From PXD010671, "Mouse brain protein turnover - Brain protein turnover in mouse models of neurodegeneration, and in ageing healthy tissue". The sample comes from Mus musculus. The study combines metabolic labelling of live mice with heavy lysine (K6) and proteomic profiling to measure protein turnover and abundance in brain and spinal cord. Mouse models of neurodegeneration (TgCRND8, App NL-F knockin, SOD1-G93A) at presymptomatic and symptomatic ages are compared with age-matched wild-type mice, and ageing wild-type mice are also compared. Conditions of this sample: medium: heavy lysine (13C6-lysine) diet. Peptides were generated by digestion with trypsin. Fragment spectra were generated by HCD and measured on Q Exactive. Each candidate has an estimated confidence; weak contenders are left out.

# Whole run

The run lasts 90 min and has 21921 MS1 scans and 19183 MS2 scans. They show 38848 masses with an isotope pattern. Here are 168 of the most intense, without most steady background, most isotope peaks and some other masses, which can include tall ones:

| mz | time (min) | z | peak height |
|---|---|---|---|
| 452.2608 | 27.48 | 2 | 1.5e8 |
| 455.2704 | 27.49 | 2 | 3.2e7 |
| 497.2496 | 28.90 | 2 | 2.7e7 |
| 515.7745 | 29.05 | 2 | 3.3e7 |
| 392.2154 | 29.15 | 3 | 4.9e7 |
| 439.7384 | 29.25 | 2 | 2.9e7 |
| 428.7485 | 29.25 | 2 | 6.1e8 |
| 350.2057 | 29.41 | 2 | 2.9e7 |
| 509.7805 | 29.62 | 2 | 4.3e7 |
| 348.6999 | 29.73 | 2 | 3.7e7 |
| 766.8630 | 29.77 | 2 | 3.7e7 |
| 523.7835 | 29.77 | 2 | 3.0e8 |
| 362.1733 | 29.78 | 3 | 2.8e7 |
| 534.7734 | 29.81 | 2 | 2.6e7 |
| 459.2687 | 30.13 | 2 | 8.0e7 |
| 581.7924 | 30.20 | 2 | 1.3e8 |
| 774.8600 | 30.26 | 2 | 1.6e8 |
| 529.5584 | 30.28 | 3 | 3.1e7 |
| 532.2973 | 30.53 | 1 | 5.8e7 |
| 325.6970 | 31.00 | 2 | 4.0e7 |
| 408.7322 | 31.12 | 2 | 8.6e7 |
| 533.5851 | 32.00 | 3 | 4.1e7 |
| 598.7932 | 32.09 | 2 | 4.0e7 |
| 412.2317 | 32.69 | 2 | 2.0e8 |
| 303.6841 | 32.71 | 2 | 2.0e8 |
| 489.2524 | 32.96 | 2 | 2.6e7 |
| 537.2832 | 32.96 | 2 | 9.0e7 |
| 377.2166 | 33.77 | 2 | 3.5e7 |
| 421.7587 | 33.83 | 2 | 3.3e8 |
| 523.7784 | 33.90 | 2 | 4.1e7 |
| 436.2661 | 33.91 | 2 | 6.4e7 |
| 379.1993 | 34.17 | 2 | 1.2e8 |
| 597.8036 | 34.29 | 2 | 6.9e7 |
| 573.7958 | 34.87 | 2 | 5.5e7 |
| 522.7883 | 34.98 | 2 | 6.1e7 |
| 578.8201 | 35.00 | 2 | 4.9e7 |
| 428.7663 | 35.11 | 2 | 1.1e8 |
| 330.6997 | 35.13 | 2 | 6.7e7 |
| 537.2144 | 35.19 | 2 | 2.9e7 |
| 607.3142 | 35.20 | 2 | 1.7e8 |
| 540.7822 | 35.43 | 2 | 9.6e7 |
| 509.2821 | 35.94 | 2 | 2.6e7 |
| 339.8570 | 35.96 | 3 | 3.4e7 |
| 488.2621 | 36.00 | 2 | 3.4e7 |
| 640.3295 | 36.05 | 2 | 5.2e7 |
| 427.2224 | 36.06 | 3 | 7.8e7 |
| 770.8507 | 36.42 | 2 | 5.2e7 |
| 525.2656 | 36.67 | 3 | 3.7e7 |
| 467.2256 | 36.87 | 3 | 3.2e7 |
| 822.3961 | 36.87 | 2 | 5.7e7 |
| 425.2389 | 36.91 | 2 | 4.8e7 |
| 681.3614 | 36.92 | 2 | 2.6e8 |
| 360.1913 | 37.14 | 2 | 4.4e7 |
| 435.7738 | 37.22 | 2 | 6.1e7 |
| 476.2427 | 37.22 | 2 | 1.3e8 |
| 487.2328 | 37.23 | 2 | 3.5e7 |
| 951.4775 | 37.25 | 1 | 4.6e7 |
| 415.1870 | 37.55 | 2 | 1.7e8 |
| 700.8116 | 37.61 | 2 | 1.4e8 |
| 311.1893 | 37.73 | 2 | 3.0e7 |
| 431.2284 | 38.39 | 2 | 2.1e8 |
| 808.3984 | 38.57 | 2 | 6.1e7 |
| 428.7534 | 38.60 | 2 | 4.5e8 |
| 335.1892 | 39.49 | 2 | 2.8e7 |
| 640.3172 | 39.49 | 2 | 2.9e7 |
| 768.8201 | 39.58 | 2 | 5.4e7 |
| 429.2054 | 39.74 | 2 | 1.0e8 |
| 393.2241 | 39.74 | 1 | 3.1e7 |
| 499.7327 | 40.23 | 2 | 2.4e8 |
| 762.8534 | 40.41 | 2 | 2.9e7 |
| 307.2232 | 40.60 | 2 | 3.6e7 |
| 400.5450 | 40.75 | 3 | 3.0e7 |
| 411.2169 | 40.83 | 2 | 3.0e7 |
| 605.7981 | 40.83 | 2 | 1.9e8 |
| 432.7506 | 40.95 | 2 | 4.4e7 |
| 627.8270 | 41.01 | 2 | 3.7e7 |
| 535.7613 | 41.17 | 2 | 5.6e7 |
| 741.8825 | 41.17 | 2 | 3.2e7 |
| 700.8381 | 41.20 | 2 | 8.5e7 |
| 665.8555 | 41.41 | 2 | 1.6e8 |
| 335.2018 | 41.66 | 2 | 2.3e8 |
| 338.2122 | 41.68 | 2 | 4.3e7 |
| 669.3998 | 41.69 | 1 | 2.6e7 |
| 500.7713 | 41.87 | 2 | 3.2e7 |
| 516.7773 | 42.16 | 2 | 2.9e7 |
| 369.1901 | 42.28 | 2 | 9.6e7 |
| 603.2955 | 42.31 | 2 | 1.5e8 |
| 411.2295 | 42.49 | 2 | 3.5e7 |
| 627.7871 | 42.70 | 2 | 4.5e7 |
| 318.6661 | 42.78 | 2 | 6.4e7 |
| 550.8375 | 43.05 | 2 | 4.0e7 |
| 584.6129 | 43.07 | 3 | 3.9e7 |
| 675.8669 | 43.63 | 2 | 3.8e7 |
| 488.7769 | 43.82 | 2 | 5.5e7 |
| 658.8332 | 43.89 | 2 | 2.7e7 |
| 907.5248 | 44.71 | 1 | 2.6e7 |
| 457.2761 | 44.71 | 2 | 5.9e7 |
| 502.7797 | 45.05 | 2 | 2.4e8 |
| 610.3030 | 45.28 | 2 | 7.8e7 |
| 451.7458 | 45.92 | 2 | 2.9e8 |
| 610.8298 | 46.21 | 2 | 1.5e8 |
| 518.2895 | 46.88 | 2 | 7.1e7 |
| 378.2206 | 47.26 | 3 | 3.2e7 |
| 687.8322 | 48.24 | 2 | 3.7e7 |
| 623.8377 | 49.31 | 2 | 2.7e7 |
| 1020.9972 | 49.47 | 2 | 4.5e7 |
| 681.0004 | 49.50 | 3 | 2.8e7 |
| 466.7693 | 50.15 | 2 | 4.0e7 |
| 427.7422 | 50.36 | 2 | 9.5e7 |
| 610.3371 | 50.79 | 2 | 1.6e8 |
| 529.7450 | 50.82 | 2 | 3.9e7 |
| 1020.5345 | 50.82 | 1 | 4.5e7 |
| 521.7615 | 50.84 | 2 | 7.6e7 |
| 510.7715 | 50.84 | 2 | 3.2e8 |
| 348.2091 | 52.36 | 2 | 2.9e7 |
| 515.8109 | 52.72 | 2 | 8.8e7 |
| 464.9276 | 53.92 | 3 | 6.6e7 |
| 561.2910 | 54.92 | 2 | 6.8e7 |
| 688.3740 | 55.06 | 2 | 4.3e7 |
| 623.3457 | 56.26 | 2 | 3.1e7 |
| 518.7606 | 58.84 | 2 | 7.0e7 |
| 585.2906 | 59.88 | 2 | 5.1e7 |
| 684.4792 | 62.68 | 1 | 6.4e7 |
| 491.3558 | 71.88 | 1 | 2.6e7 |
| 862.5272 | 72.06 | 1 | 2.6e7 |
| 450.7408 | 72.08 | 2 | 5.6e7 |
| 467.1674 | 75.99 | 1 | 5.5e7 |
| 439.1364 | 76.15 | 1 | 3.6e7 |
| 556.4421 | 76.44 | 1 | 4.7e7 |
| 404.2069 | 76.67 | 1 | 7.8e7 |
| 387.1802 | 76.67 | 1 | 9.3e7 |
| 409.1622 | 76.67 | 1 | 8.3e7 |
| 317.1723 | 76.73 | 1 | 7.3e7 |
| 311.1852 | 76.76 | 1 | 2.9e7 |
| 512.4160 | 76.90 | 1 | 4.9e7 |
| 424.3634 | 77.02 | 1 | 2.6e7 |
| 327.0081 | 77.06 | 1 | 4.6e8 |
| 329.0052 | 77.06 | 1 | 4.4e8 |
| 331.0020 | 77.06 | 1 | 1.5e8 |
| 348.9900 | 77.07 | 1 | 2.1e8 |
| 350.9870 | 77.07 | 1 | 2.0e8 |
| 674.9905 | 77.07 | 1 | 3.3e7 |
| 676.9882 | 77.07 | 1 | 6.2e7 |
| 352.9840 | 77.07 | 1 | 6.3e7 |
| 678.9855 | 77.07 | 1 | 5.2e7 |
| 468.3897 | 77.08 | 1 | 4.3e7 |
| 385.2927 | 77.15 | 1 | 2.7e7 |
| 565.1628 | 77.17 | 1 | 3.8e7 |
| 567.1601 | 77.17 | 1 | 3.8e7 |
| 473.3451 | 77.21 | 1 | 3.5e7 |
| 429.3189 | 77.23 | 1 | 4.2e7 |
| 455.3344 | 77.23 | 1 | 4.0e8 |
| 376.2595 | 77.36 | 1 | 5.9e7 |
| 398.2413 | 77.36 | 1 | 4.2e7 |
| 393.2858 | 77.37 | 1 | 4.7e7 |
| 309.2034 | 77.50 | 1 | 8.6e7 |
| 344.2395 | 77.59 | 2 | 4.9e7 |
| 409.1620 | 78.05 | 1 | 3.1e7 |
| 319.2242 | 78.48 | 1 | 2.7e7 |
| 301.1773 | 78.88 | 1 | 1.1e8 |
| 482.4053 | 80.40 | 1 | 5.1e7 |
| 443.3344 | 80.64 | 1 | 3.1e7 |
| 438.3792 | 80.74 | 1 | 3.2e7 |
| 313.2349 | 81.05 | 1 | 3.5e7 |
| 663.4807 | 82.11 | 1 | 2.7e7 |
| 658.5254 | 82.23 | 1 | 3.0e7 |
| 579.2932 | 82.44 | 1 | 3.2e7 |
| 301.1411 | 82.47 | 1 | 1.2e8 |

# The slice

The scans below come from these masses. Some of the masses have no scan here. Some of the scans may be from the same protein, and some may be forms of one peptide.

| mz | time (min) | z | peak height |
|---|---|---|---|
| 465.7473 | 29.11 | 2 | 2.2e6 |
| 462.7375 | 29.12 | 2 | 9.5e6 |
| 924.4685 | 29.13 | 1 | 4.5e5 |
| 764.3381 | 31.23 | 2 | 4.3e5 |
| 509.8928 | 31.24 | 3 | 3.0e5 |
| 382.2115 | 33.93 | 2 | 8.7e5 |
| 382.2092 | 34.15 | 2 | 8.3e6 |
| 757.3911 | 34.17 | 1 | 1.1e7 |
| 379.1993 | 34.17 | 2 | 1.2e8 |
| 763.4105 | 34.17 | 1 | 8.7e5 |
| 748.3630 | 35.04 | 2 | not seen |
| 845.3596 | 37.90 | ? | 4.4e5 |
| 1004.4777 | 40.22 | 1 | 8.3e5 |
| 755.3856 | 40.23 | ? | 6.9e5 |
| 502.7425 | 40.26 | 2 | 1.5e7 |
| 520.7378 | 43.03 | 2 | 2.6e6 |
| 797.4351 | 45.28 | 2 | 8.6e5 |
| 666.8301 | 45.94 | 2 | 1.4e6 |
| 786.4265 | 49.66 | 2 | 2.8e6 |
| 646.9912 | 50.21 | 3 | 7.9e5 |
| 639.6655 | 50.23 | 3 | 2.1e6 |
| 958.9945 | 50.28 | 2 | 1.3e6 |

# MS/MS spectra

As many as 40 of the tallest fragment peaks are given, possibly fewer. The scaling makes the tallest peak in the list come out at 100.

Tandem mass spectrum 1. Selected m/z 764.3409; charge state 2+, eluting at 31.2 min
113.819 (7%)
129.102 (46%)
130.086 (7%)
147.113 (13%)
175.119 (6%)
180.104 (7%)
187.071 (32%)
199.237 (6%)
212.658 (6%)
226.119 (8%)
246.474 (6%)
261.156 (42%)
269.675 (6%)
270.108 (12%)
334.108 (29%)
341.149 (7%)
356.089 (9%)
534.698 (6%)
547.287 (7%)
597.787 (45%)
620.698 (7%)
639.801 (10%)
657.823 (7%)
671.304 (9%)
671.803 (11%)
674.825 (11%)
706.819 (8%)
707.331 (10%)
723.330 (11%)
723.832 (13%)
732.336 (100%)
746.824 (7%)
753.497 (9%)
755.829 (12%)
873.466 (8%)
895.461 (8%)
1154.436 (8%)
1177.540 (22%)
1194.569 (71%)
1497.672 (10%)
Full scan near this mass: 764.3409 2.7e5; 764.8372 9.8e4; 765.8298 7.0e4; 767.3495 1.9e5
Marked peaks: 147.113 = y1+, 261.156 = y2+, 873.466 = y8+, 1194.569 = y11+, 597.787 = y11++, 671.304 = y12++, 706.819 = y13++, 187.071 = b2+, 334.108 = b3+, 1154.436 = b11+, 129.102 = y1-H2O+, 130.086 = y1-NH3+, 1177.540 = y11-NH3+, 674.825 = y13-CH4SO++, 270.108 = b3-CH4SO+, 732.336 = prec-CH4SO++, 755.829 = prec-NH3++, 671.803 = y12++ isotope
Call: DAM[Oxidation]PSDANLNSINK with a sodium ion in place of a proton (+21.982 Da); the site is not settled
Reliability: very likely
Other candidates: none

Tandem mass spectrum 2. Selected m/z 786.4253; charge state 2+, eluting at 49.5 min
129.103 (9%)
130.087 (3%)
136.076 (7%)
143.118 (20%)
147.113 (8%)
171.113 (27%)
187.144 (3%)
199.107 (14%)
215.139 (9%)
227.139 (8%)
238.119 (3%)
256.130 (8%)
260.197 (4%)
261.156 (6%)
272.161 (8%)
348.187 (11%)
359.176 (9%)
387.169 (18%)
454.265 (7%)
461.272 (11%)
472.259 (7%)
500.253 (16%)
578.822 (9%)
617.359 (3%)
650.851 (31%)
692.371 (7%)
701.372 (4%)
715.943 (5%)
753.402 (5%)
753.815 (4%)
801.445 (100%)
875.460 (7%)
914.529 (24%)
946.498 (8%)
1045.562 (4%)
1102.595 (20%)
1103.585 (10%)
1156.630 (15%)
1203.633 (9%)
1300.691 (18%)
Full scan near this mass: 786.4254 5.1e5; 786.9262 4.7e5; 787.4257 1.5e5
Marked peaks: 147.113 = y1+, 261.156 = y3+, 348.187 = y4+, 461.272 = y5+, 617.359 = y7+, 801.445 = y9+, 914.529 = y10+, 1045.562 = y11+, 1102.595 = y12+, 1203.633 = y13+, 1300.691 = y14+, 650.851 = y14++, 701.372 = y15++, 171.113 = b2+, 272.161 = b3+, 129.103 = y1-H2O+, 130.087 = y1-NH3+, 692.371 = y15-H2O++, 753.402 = b8-H2O+, 143.118 = a2+, 187.144 = internal LT-CO, 199.107 = internal TP, 215.139 = internal LT, 238.119 = internal PTG-H2O, 256.130 = internal PTG, 387.169 = internal PTGM, 454.265 = internal PSGVL, 500.253 = internal PTGML
Call: GLTPTGMLPSGVLSGGK
Reliability: near certain
Other candidates: none

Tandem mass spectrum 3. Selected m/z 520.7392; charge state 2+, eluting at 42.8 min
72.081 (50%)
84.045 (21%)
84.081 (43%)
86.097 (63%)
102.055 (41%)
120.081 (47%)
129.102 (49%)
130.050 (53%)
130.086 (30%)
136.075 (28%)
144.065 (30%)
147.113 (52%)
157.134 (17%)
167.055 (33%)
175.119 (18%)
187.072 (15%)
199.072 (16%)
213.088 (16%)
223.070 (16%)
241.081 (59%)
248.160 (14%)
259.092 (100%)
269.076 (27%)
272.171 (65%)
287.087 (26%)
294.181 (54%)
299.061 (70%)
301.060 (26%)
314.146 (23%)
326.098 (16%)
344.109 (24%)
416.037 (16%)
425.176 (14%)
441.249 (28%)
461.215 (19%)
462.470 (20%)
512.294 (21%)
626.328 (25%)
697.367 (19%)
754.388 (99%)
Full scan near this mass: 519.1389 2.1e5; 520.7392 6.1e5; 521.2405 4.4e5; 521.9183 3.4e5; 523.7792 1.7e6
Marked peaks: 147.113 = y1+, 294.181 = y2+, 441.249 = y3+, 626.328 = y5+, 697.367 = y6+, 754.388 = y7+, 287.087 = b2+, 344.109 = b3+, 129.102 = y1-H2O+, 130.086 = y1-NH3+, 269.076 = b2-H2O+, 326.098 = b3-H2O+, 130.050 = a1+, 259.092 = a2+, 187.072 = internal EG, 314.146 = internal GANA, 84.045 = immonium E-H2O, 84.081 = immonium K-NH3, 102.055 = immonium E, 120.081 = immonium F
Call: [Acetyl]-DEGANAFFK
Reliability: likely
Other candidates: none

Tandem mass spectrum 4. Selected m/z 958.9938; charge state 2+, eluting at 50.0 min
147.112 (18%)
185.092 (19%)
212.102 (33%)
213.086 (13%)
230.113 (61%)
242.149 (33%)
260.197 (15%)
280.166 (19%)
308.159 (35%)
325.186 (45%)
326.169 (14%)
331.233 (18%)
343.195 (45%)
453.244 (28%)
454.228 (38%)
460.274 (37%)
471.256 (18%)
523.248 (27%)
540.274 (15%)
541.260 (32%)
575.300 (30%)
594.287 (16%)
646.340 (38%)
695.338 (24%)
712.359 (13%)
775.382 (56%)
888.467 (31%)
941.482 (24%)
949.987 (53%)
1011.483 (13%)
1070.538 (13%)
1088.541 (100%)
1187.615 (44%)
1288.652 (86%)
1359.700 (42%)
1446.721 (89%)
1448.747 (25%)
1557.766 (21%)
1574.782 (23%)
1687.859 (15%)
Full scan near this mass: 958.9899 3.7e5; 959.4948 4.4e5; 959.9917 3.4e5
Marked peaks: 147.112 = y1+, 260.197 = y2+, 331.233 = y3+, 460.274 = y4+, 575.300 = y5+, 646.340 = y6+, 775.382 = y7+, 888.467 = y8+, 1088.541 = y10+, 1187.615 = y11+, 1288.652 = y12+, 1359.700 = y13+, 1446.721 = y14+, 1574.782 = y15+, 1687.859 = y16+, 230.113 = b2+, 343.195 = b3+, 471.256 = b4+, 941.482 = y9-H2O+, 1070.538 = y10-H2O+, 1557.766 = y15-NH3+, 212.102 = b2-H2O+, 213.086 = b2-NH3+, 325.186 = b3-H2O+, 326.169 = b3-NH3+, 453.244 = b4-H2O+, 454.228 = b4-NH3+, 540.274 = b5-H2O+, 541.260 = b5-NH3+, 712.359 = b7-H2O+, 949.987 = prec-H2O++, 242.149 = internal LQ
Call: QTLQSATVEAIEADEAIK
Reliability: near certain
Other candidates: none

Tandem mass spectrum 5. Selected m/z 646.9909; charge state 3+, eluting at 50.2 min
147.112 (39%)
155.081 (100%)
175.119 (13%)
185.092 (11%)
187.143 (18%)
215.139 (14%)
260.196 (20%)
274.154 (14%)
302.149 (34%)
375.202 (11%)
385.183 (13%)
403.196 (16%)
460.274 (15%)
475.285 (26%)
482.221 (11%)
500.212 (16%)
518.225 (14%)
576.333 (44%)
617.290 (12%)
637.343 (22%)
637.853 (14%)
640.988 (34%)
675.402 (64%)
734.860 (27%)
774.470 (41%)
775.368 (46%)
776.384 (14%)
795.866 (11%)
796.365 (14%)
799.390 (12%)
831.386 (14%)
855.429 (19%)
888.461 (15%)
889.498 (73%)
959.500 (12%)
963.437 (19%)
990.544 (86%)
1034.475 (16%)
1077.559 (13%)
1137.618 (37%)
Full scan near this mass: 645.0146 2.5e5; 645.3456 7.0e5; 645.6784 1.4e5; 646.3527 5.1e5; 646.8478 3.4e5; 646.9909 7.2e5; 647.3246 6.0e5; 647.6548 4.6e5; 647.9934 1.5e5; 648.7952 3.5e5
Marked peaks: 147.112 = y1+, 260.196 = y2+, 460.274 = y4+, 888.461 = y8+, 959.500 = y9+, 734.860 = y14++, 855.429 = y16++, 963.437 = b9-NH3+, 1034.475 = b10-NH3+, 640.988 = prec-H2O+++
Call: QTLQSATVEAIEADEAIK and a sodium ion in place of a proton (+21.982 Da), position not fixed by the fragments
Reliability: toss-up
Other candidates: none

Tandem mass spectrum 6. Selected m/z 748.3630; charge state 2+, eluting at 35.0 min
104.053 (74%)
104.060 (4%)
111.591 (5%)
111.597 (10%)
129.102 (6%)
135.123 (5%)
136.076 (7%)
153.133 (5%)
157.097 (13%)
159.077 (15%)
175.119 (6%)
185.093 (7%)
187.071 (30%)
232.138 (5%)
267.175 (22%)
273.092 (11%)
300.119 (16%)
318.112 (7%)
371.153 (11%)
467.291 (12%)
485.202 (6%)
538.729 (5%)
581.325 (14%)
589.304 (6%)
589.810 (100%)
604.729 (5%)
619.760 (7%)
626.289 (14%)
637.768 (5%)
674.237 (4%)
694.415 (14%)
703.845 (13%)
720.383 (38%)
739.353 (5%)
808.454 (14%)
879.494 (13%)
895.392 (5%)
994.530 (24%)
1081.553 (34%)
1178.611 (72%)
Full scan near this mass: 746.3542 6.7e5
Marked peaks: 153.133 = y1+, 267.175 = y2+, 467.291 = y4+, 581.325 = y5+, 694.415 = y6+, 808.454 = y7+, 879.494 = y8+, 994.530 = y9+, 1081.553 = y10+, 1178.611 = y11+, 589.810 = y11++, 187.071 = b2+, 318.112 = b3+, 135.123 = y1-H2O+, 159.077 = a2+, 739.353 = prec-H2O++, 157.097 = internal PS-CO, 185.093 = internal PS, 300.119 = internal PSD, 371.153 = internal PSDA, 485.202 = internal PSDAN, 104.053 = immonium M
Call: DAMPSDANLNSINK[Label:13C(6)]
Reliability: near certain
Other candidates: none

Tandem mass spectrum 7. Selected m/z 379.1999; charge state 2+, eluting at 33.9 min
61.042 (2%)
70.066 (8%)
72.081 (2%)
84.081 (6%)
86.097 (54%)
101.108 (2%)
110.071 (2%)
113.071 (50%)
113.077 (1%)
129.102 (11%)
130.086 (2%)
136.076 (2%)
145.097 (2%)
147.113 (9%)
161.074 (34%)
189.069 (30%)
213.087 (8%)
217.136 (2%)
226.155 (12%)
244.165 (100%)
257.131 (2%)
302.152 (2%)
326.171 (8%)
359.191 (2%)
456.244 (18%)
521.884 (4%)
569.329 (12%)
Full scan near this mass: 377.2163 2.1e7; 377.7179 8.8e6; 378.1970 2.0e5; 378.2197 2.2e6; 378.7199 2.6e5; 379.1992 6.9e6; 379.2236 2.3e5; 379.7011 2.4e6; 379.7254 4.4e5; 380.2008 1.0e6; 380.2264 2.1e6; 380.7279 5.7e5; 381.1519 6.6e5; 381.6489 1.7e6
Marked peaks: 147.113 = y1+, 244.165 = y2+, 359.191 = y3+, 456.244 = y4+, 569.329 = y5+, 189.069 = b2+, 302.152 = b3+, 129.102 = y1-H2O+, 130.086 = y1-NH3+, 226.155 = y2-H2O+, 161.074 = a2+, 213.087 = internal PD, 326.171 = internal LPD, 70.066 = immonium P, 84.081 = immonium K-NH3, 86.097 = immonium L/I, 101.108 = immonium K
Call: GMLPDPK
Reliability: near certain
Other candidates: none

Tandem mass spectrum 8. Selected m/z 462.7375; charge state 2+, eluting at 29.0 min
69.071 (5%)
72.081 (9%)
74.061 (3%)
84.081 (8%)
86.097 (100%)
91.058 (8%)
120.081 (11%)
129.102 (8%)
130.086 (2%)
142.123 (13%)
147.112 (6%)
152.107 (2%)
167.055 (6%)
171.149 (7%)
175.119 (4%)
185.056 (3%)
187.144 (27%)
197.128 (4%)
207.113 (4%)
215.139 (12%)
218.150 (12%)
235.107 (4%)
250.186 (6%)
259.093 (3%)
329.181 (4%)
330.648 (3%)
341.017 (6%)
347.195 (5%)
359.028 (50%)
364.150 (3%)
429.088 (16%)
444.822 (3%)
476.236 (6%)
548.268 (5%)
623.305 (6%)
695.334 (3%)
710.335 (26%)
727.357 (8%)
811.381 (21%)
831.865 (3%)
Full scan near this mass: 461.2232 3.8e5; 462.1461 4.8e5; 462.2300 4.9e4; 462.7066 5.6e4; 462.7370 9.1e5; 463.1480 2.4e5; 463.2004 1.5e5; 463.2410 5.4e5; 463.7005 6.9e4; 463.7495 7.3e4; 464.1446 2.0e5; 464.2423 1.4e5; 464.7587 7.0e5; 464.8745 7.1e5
Marked peaks: 147.112 = y1+, 218.150 = y2+, 347.195 = y3+, 476.236 = y4+, 623.305 = y5+, 710.335 = y6+, 811.381 = y7+, 215.139 = b2+, 129.102 = y1-H2O+, 130.086 = y1-NH3+, 329.181 = y3-H2O+, 197.128 = b2-H2O+, 187.144 = a2+, 207.113 = internal SF-CO, 235.107 = internal SF, 259.093 = internal EE, 364.150 = internal SFE, 74.061 = immonium T, 84.081 = immonium K-NH3, 86.097 = immonium L/I, 120.081 = immonium F
Call: ITSFEEAK
Reliability: near certain
Other candidates: none

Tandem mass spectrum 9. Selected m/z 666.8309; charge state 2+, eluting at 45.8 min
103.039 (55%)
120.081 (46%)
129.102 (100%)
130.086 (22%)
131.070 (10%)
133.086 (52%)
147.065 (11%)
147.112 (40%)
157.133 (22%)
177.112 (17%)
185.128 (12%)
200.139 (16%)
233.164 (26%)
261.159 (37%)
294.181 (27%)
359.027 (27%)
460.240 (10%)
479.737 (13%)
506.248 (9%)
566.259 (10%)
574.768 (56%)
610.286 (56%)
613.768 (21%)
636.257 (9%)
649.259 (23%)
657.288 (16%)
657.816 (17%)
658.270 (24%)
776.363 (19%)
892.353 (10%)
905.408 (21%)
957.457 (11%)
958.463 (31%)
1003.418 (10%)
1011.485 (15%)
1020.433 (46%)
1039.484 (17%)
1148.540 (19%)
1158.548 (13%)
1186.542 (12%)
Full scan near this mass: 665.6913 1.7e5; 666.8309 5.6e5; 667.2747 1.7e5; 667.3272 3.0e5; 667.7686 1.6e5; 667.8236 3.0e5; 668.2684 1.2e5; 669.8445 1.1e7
Marked peaks: 147.112 = y1+, 294.181 = y2+, 905.408 = y8+, 1020.433 = y9+, 1148.540 = y10+, 574.768 = y10++, 610.286 = y11++, 185.128 = b2+, 1039.484 = b10+, 1186.542 = b11+, 129.102 = y1-H2O+, 130.086 = y1-NH3+, 1003.418 = y9-NH3+, 566.259 = y10-NH3++, 157.133 = a2+, 1011.485 = a10+, 1158.548 = a11+, 657.816 = prec-H2O++, 200.139 = internal AK, 120.081 = immonium F
Call: IAKDEGANAFFK + a sodium ion in place of a proton (+21.982 Da) (site open)
Reliability: very likely
Other candidates: none

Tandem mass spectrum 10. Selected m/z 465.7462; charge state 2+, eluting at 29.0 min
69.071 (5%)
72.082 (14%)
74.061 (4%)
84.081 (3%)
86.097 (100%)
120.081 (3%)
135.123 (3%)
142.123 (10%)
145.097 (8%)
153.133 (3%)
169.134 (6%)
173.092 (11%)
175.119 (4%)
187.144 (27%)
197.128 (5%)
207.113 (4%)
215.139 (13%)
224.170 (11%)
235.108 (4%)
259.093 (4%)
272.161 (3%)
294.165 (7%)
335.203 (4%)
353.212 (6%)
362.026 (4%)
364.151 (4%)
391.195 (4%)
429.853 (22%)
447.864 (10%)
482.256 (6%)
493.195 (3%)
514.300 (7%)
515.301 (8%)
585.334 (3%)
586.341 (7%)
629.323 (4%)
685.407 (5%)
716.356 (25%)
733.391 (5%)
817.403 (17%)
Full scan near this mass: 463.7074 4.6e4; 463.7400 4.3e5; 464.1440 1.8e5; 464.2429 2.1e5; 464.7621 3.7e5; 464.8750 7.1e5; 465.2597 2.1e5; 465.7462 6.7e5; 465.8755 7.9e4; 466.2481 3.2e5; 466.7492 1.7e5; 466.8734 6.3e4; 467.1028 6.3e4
Against scan 8, this peptide measures about 6.02 Da heavier. Recurring here: that scan's b2+. Moved by the same mass: scan 8's y1+ to 153.133, y2+ to 224.170, y3+ to 353.212, y4+ to 482.256, y5+ to 629.323.
Marked peaks: 153.133 = y1+, 224.170 = y2+, 353.212 = y3+, 482.256 = y4+, 629.323 = y5+, 716.356 = y6+, 817.403 = y7+, 215.139 = b2+, 135.123 = y1-H2O+, 335.203 = y3-H2O+, 197.128 = b2-H2O+, 187.144 = a2+, 207.113 = internal SF-CO, 235.108 = internal SF, 259.093 = internal EE, 364.151 = internal SFE, 493.195 = internal SFEE, 74.061 = immonium T, 86.097 = immonium L/I, 120.081 = immonium F
Call: ITSFEEAK[Label:13C(6)]
Reliability: near certain
Other candidates: none

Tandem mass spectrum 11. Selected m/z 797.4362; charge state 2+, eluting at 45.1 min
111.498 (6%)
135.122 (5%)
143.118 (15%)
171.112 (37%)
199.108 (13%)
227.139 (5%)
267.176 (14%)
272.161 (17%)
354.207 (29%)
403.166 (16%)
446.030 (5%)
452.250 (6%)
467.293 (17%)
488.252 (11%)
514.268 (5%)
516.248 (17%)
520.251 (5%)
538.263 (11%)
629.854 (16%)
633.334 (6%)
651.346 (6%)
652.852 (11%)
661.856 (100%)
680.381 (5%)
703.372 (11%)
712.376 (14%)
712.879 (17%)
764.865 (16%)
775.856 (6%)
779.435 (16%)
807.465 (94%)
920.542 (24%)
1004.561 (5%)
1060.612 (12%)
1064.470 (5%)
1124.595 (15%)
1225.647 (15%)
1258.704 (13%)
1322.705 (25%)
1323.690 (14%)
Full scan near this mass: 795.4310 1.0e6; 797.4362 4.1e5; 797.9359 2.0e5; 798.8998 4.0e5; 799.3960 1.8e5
Compared with scan 2, the neutral mass is about 22.02 Da heavier. Recurring here: scan 2's b2+ and b3+. Moved by the same mass, divided by the ion's charge: scan 2's y12+ to 1124.595, y13+ to 1225.647, y14+ to 1322.705, y14++ to 661.856, y15++ to 712.376.
Marked peaks: 267.176 = y3+, 354.207 = y4+, 467.293 = y5+, 807.465 = y9+, 920.542 = y10+, 1124.595 = y12+, 1225.647 = y13+, 1322.705 = y14+, 661.856 = y14++, 712.376 = y15++, 171.112 = b2+, 272.161 = b3+, 135.122 = y1-H2O+, 1060.612 = y12-CH4SO+, 1258.704 = y14-CH4SO+, 629.854 = y14-CH4SO++, 652.852 = y14-H2O++, 680.381 = y15-CH4SO++, 703.372 = y15-H2O++, 452.250 = b5-H2O+, 143.118 = a2+, 199.108 = internal TP, 403.166 = internal PTGM[Oxidation], 516.248 = internal PTGM[Oxidation]L, 712.879 = y15++ isotope
Call: GLTPTGM[Oxidation]LPSGVLSGGK[Label:13C(6)]
Reliability: near certain
Other candidates: none

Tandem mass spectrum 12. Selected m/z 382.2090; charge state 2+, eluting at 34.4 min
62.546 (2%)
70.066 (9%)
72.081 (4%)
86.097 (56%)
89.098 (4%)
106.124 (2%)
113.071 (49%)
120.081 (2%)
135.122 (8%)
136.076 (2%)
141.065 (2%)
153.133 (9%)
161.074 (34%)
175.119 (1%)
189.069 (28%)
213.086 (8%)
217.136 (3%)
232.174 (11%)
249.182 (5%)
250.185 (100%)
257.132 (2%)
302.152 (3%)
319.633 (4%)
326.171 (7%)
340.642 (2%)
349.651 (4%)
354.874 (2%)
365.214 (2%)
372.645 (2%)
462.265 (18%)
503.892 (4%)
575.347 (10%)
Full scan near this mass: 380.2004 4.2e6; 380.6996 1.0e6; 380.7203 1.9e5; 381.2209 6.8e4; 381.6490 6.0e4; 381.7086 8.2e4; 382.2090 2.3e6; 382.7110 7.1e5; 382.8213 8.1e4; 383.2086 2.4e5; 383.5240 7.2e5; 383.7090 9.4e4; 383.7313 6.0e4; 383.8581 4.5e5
Against scan 7, the neutral mass is about 6.02 Da heavier. The peaks in common include that scan's b2+ and b3+. Shifted by that mass: scan 7's y1+ to 153.133, y2+ to 250.185, y3+ to 365.214, y4+ to 462.265, y5+ to 575.347.
Marked peaks: 153.133 = y1+, 250.185 = y2+, 365.214 = y3+, 462.265 = y4+, 575.347 = y5+, 189.069 = b2+, 302.152 = b3+, 135.122 = y1-H2O+, 232.174 = y2-H2O+, 161.074 = a2+, 213.086 = internal PD, 326.171 = internal LPD, 70.066 = immonium P, 86.097 = immonium L/I
Call: GMLPDPK[Label:13C(6)]
Reliability: near certain
Other candidates: none

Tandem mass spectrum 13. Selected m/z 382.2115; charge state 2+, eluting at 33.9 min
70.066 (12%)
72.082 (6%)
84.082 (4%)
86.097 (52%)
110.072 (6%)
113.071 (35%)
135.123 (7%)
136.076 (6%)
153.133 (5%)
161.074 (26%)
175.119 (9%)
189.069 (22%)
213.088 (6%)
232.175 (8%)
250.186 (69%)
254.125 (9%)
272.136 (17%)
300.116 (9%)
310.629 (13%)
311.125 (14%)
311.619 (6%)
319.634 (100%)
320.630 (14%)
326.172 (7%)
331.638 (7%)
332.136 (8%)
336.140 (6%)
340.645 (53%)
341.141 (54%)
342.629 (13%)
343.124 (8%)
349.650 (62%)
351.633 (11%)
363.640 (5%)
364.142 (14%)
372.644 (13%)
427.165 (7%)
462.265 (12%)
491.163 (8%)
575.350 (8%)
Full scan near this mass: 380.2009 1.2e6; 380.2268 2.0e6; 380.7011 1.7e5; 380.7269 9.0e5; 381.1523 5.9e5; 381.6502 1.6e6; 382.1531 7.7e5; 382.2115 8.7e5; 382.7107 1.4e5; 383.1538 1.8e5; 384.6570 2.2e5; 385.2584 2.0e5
The same precursor as scan 12. Shared peaks include that scan's b2+, y1+, y2+, y4+ and y5+.
Marked peaks: 153.133 = y1+, 250.186 = y2+, 462.265 = y4+, 575.350 = y5+, 189.069 = b2+, 135.123 = y1-H2O+, 232.175 = y2-H2O+, 161.074 = a2+, 326.172 = internal LPD, 70.066 = immonium P, 86.097 = immonium L/I
Call: GMLPDPK[Label:13C(6)]
Reliability: near certain
Other candidates: none

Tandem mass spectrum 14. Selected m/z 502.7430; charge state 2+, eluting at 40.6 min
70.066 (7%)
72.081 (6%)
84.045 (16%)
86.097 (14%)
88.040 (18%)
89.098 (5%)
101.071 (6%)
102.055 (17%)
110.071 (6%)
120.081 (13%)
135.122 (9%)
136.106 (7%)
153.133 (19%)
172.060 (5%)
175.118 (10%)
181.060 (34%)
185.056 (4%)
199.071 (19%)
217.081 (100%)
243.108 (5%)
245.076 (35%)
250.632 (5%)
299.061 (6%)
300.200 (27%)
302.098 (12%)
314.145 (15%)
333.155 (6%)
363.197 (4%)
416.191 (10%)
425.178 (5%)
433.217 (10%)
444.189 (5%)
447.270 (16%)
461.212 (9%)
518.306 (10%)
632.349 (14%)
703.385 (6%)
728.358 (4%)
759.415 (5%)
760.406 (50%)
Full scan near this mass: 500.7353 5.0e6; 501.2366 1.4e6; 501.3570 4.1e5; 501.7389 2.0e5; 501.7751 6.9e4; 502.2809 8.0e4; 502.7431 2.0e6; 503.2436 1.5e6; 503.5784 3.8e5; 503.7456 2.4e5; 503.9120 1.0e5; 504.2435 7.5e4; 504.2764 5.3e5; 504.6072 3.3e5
Marked peaks: 153.133 = y1+, 300.200 = y2+, 447.270 = y3+, 518.306 = y4+, 632.349 = y5+, 703.385 = y6+, 760.406 = y7+, 245.076 = b2+, 302.098 = b3+, 135.122 = y1-H2O+, 136.106 = y1-NH3+, 88.040 = a1+, 217.081 = a2+, 243.108 = internal GAN, 314.145 = internal GANA, 333.155 = internal NAF, 84.045 = immonium E-H2O, 102.055 = immonium E, 120.081 = immonium F
Call: DEGANAFFK[Label:13C(6)]
Reliability: near certain
Other candidates: none

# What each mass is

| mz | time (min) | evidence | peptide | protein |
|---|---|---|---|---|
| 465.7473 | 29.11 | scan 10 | ITSFEEAK[Label:13C(6)] | Ppp3ca |
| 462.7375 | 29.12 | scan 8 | ITSFEEAK | Ppp3ca |
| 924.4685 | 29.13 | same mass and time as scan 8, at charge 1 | ITSFEEAK | Ppp3ca |
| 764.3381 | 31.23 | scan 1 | DAM[Oxidation]PSDANLNSINK, carrying a sodium ion in place of a proton (+21.982 Da) at an undetermined site | Ppp3ca |
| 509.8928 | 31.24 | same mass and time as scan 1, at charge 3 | DAM[Oxidation]PSDANLNSINK and a sodium ion in place of a proton (+21.982 Da), position not fixed by the fragments | Ppp3ca |
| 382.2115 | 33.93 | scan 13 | GMLPDPK[Label:13C(6)] | Slc25a4 (or a close relative) |
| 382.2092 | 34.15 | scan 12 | GMLPDPK[Label:13C(6)] | Slc25a4 (or a close relative) |
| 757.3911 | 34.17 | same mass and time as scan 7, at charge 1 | GMLPDPK | Slc25a4 (or a close relative) |
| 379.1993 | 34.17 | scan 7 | GMLPDPK | Slc25a4 (or a close relative) |
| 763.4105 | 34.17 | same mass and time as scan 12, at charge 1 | GMLPDPK[Label:13C(6)] | Slc25a4 (or a close relative) |
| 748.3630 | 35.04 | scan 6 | DAMPSDANLNSINK[Label:13C(6)] | Ppp3ca |
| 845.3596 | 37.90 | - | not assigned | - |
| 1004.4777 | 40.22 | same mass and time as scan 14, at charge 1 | DEGANAFFK[Label:13C(6)] | Slc25a4 |
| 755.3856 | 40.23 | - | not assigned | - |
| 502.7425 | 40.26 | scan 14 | DEGANAFFK[Label:13C(6)] | Slc25a4 |
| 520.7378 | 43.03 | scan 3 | [Acetyl]-DEGANAFFK (uncertain) | Slc25a4, if the peptide is right |
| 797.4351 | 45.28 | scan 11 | GLTPTGM[Oxidation]LPSGVLSGGK[Label:13C(6)] | Ppp3ca |
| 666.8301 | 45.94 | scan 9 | IAKDEGANAFFK + a sodium ion in place of a proton (+21.982 Da) (site open) | Slc25a4 |
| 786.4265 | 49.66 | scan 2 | GLTPTGMLPSGVLSGGK | Ppp3ca |
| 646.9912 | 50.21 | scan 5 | QTLQSATVEAIEADEAIK + a sodium ion in place of a proton (+21.982 Da) (site open) (only a guess) | Ppp3ca, if the peptide is right |
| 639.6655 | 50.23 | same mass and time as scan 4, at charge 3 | QTLQSATVEAIEADEAIK | Ppp3ca |
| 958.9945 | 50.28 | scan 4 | QTLQSATVEAIEADEAIK | Ppp3ca |

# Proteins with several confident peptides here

- Scans 1, 2, 4, 6, 8, 10 and 11: 4 peptides of Protein phosphatase 3 catalytic subunit alpha (Ppp3ca, P63328). These scans cover residues 425-459, 467-474 and 488-501 of its 521 residues. Scan 5 may belong here too.
- Scans 7, 9, 12, 13 and 14: 3 peptides of ADP/ATP translocase 1 (Slc25a4, P48962). These scans cover residues 200-206 and 261-272 of its 298 residues. 1 of the peptides could also come from a close relative. Scan 3 may belong here too.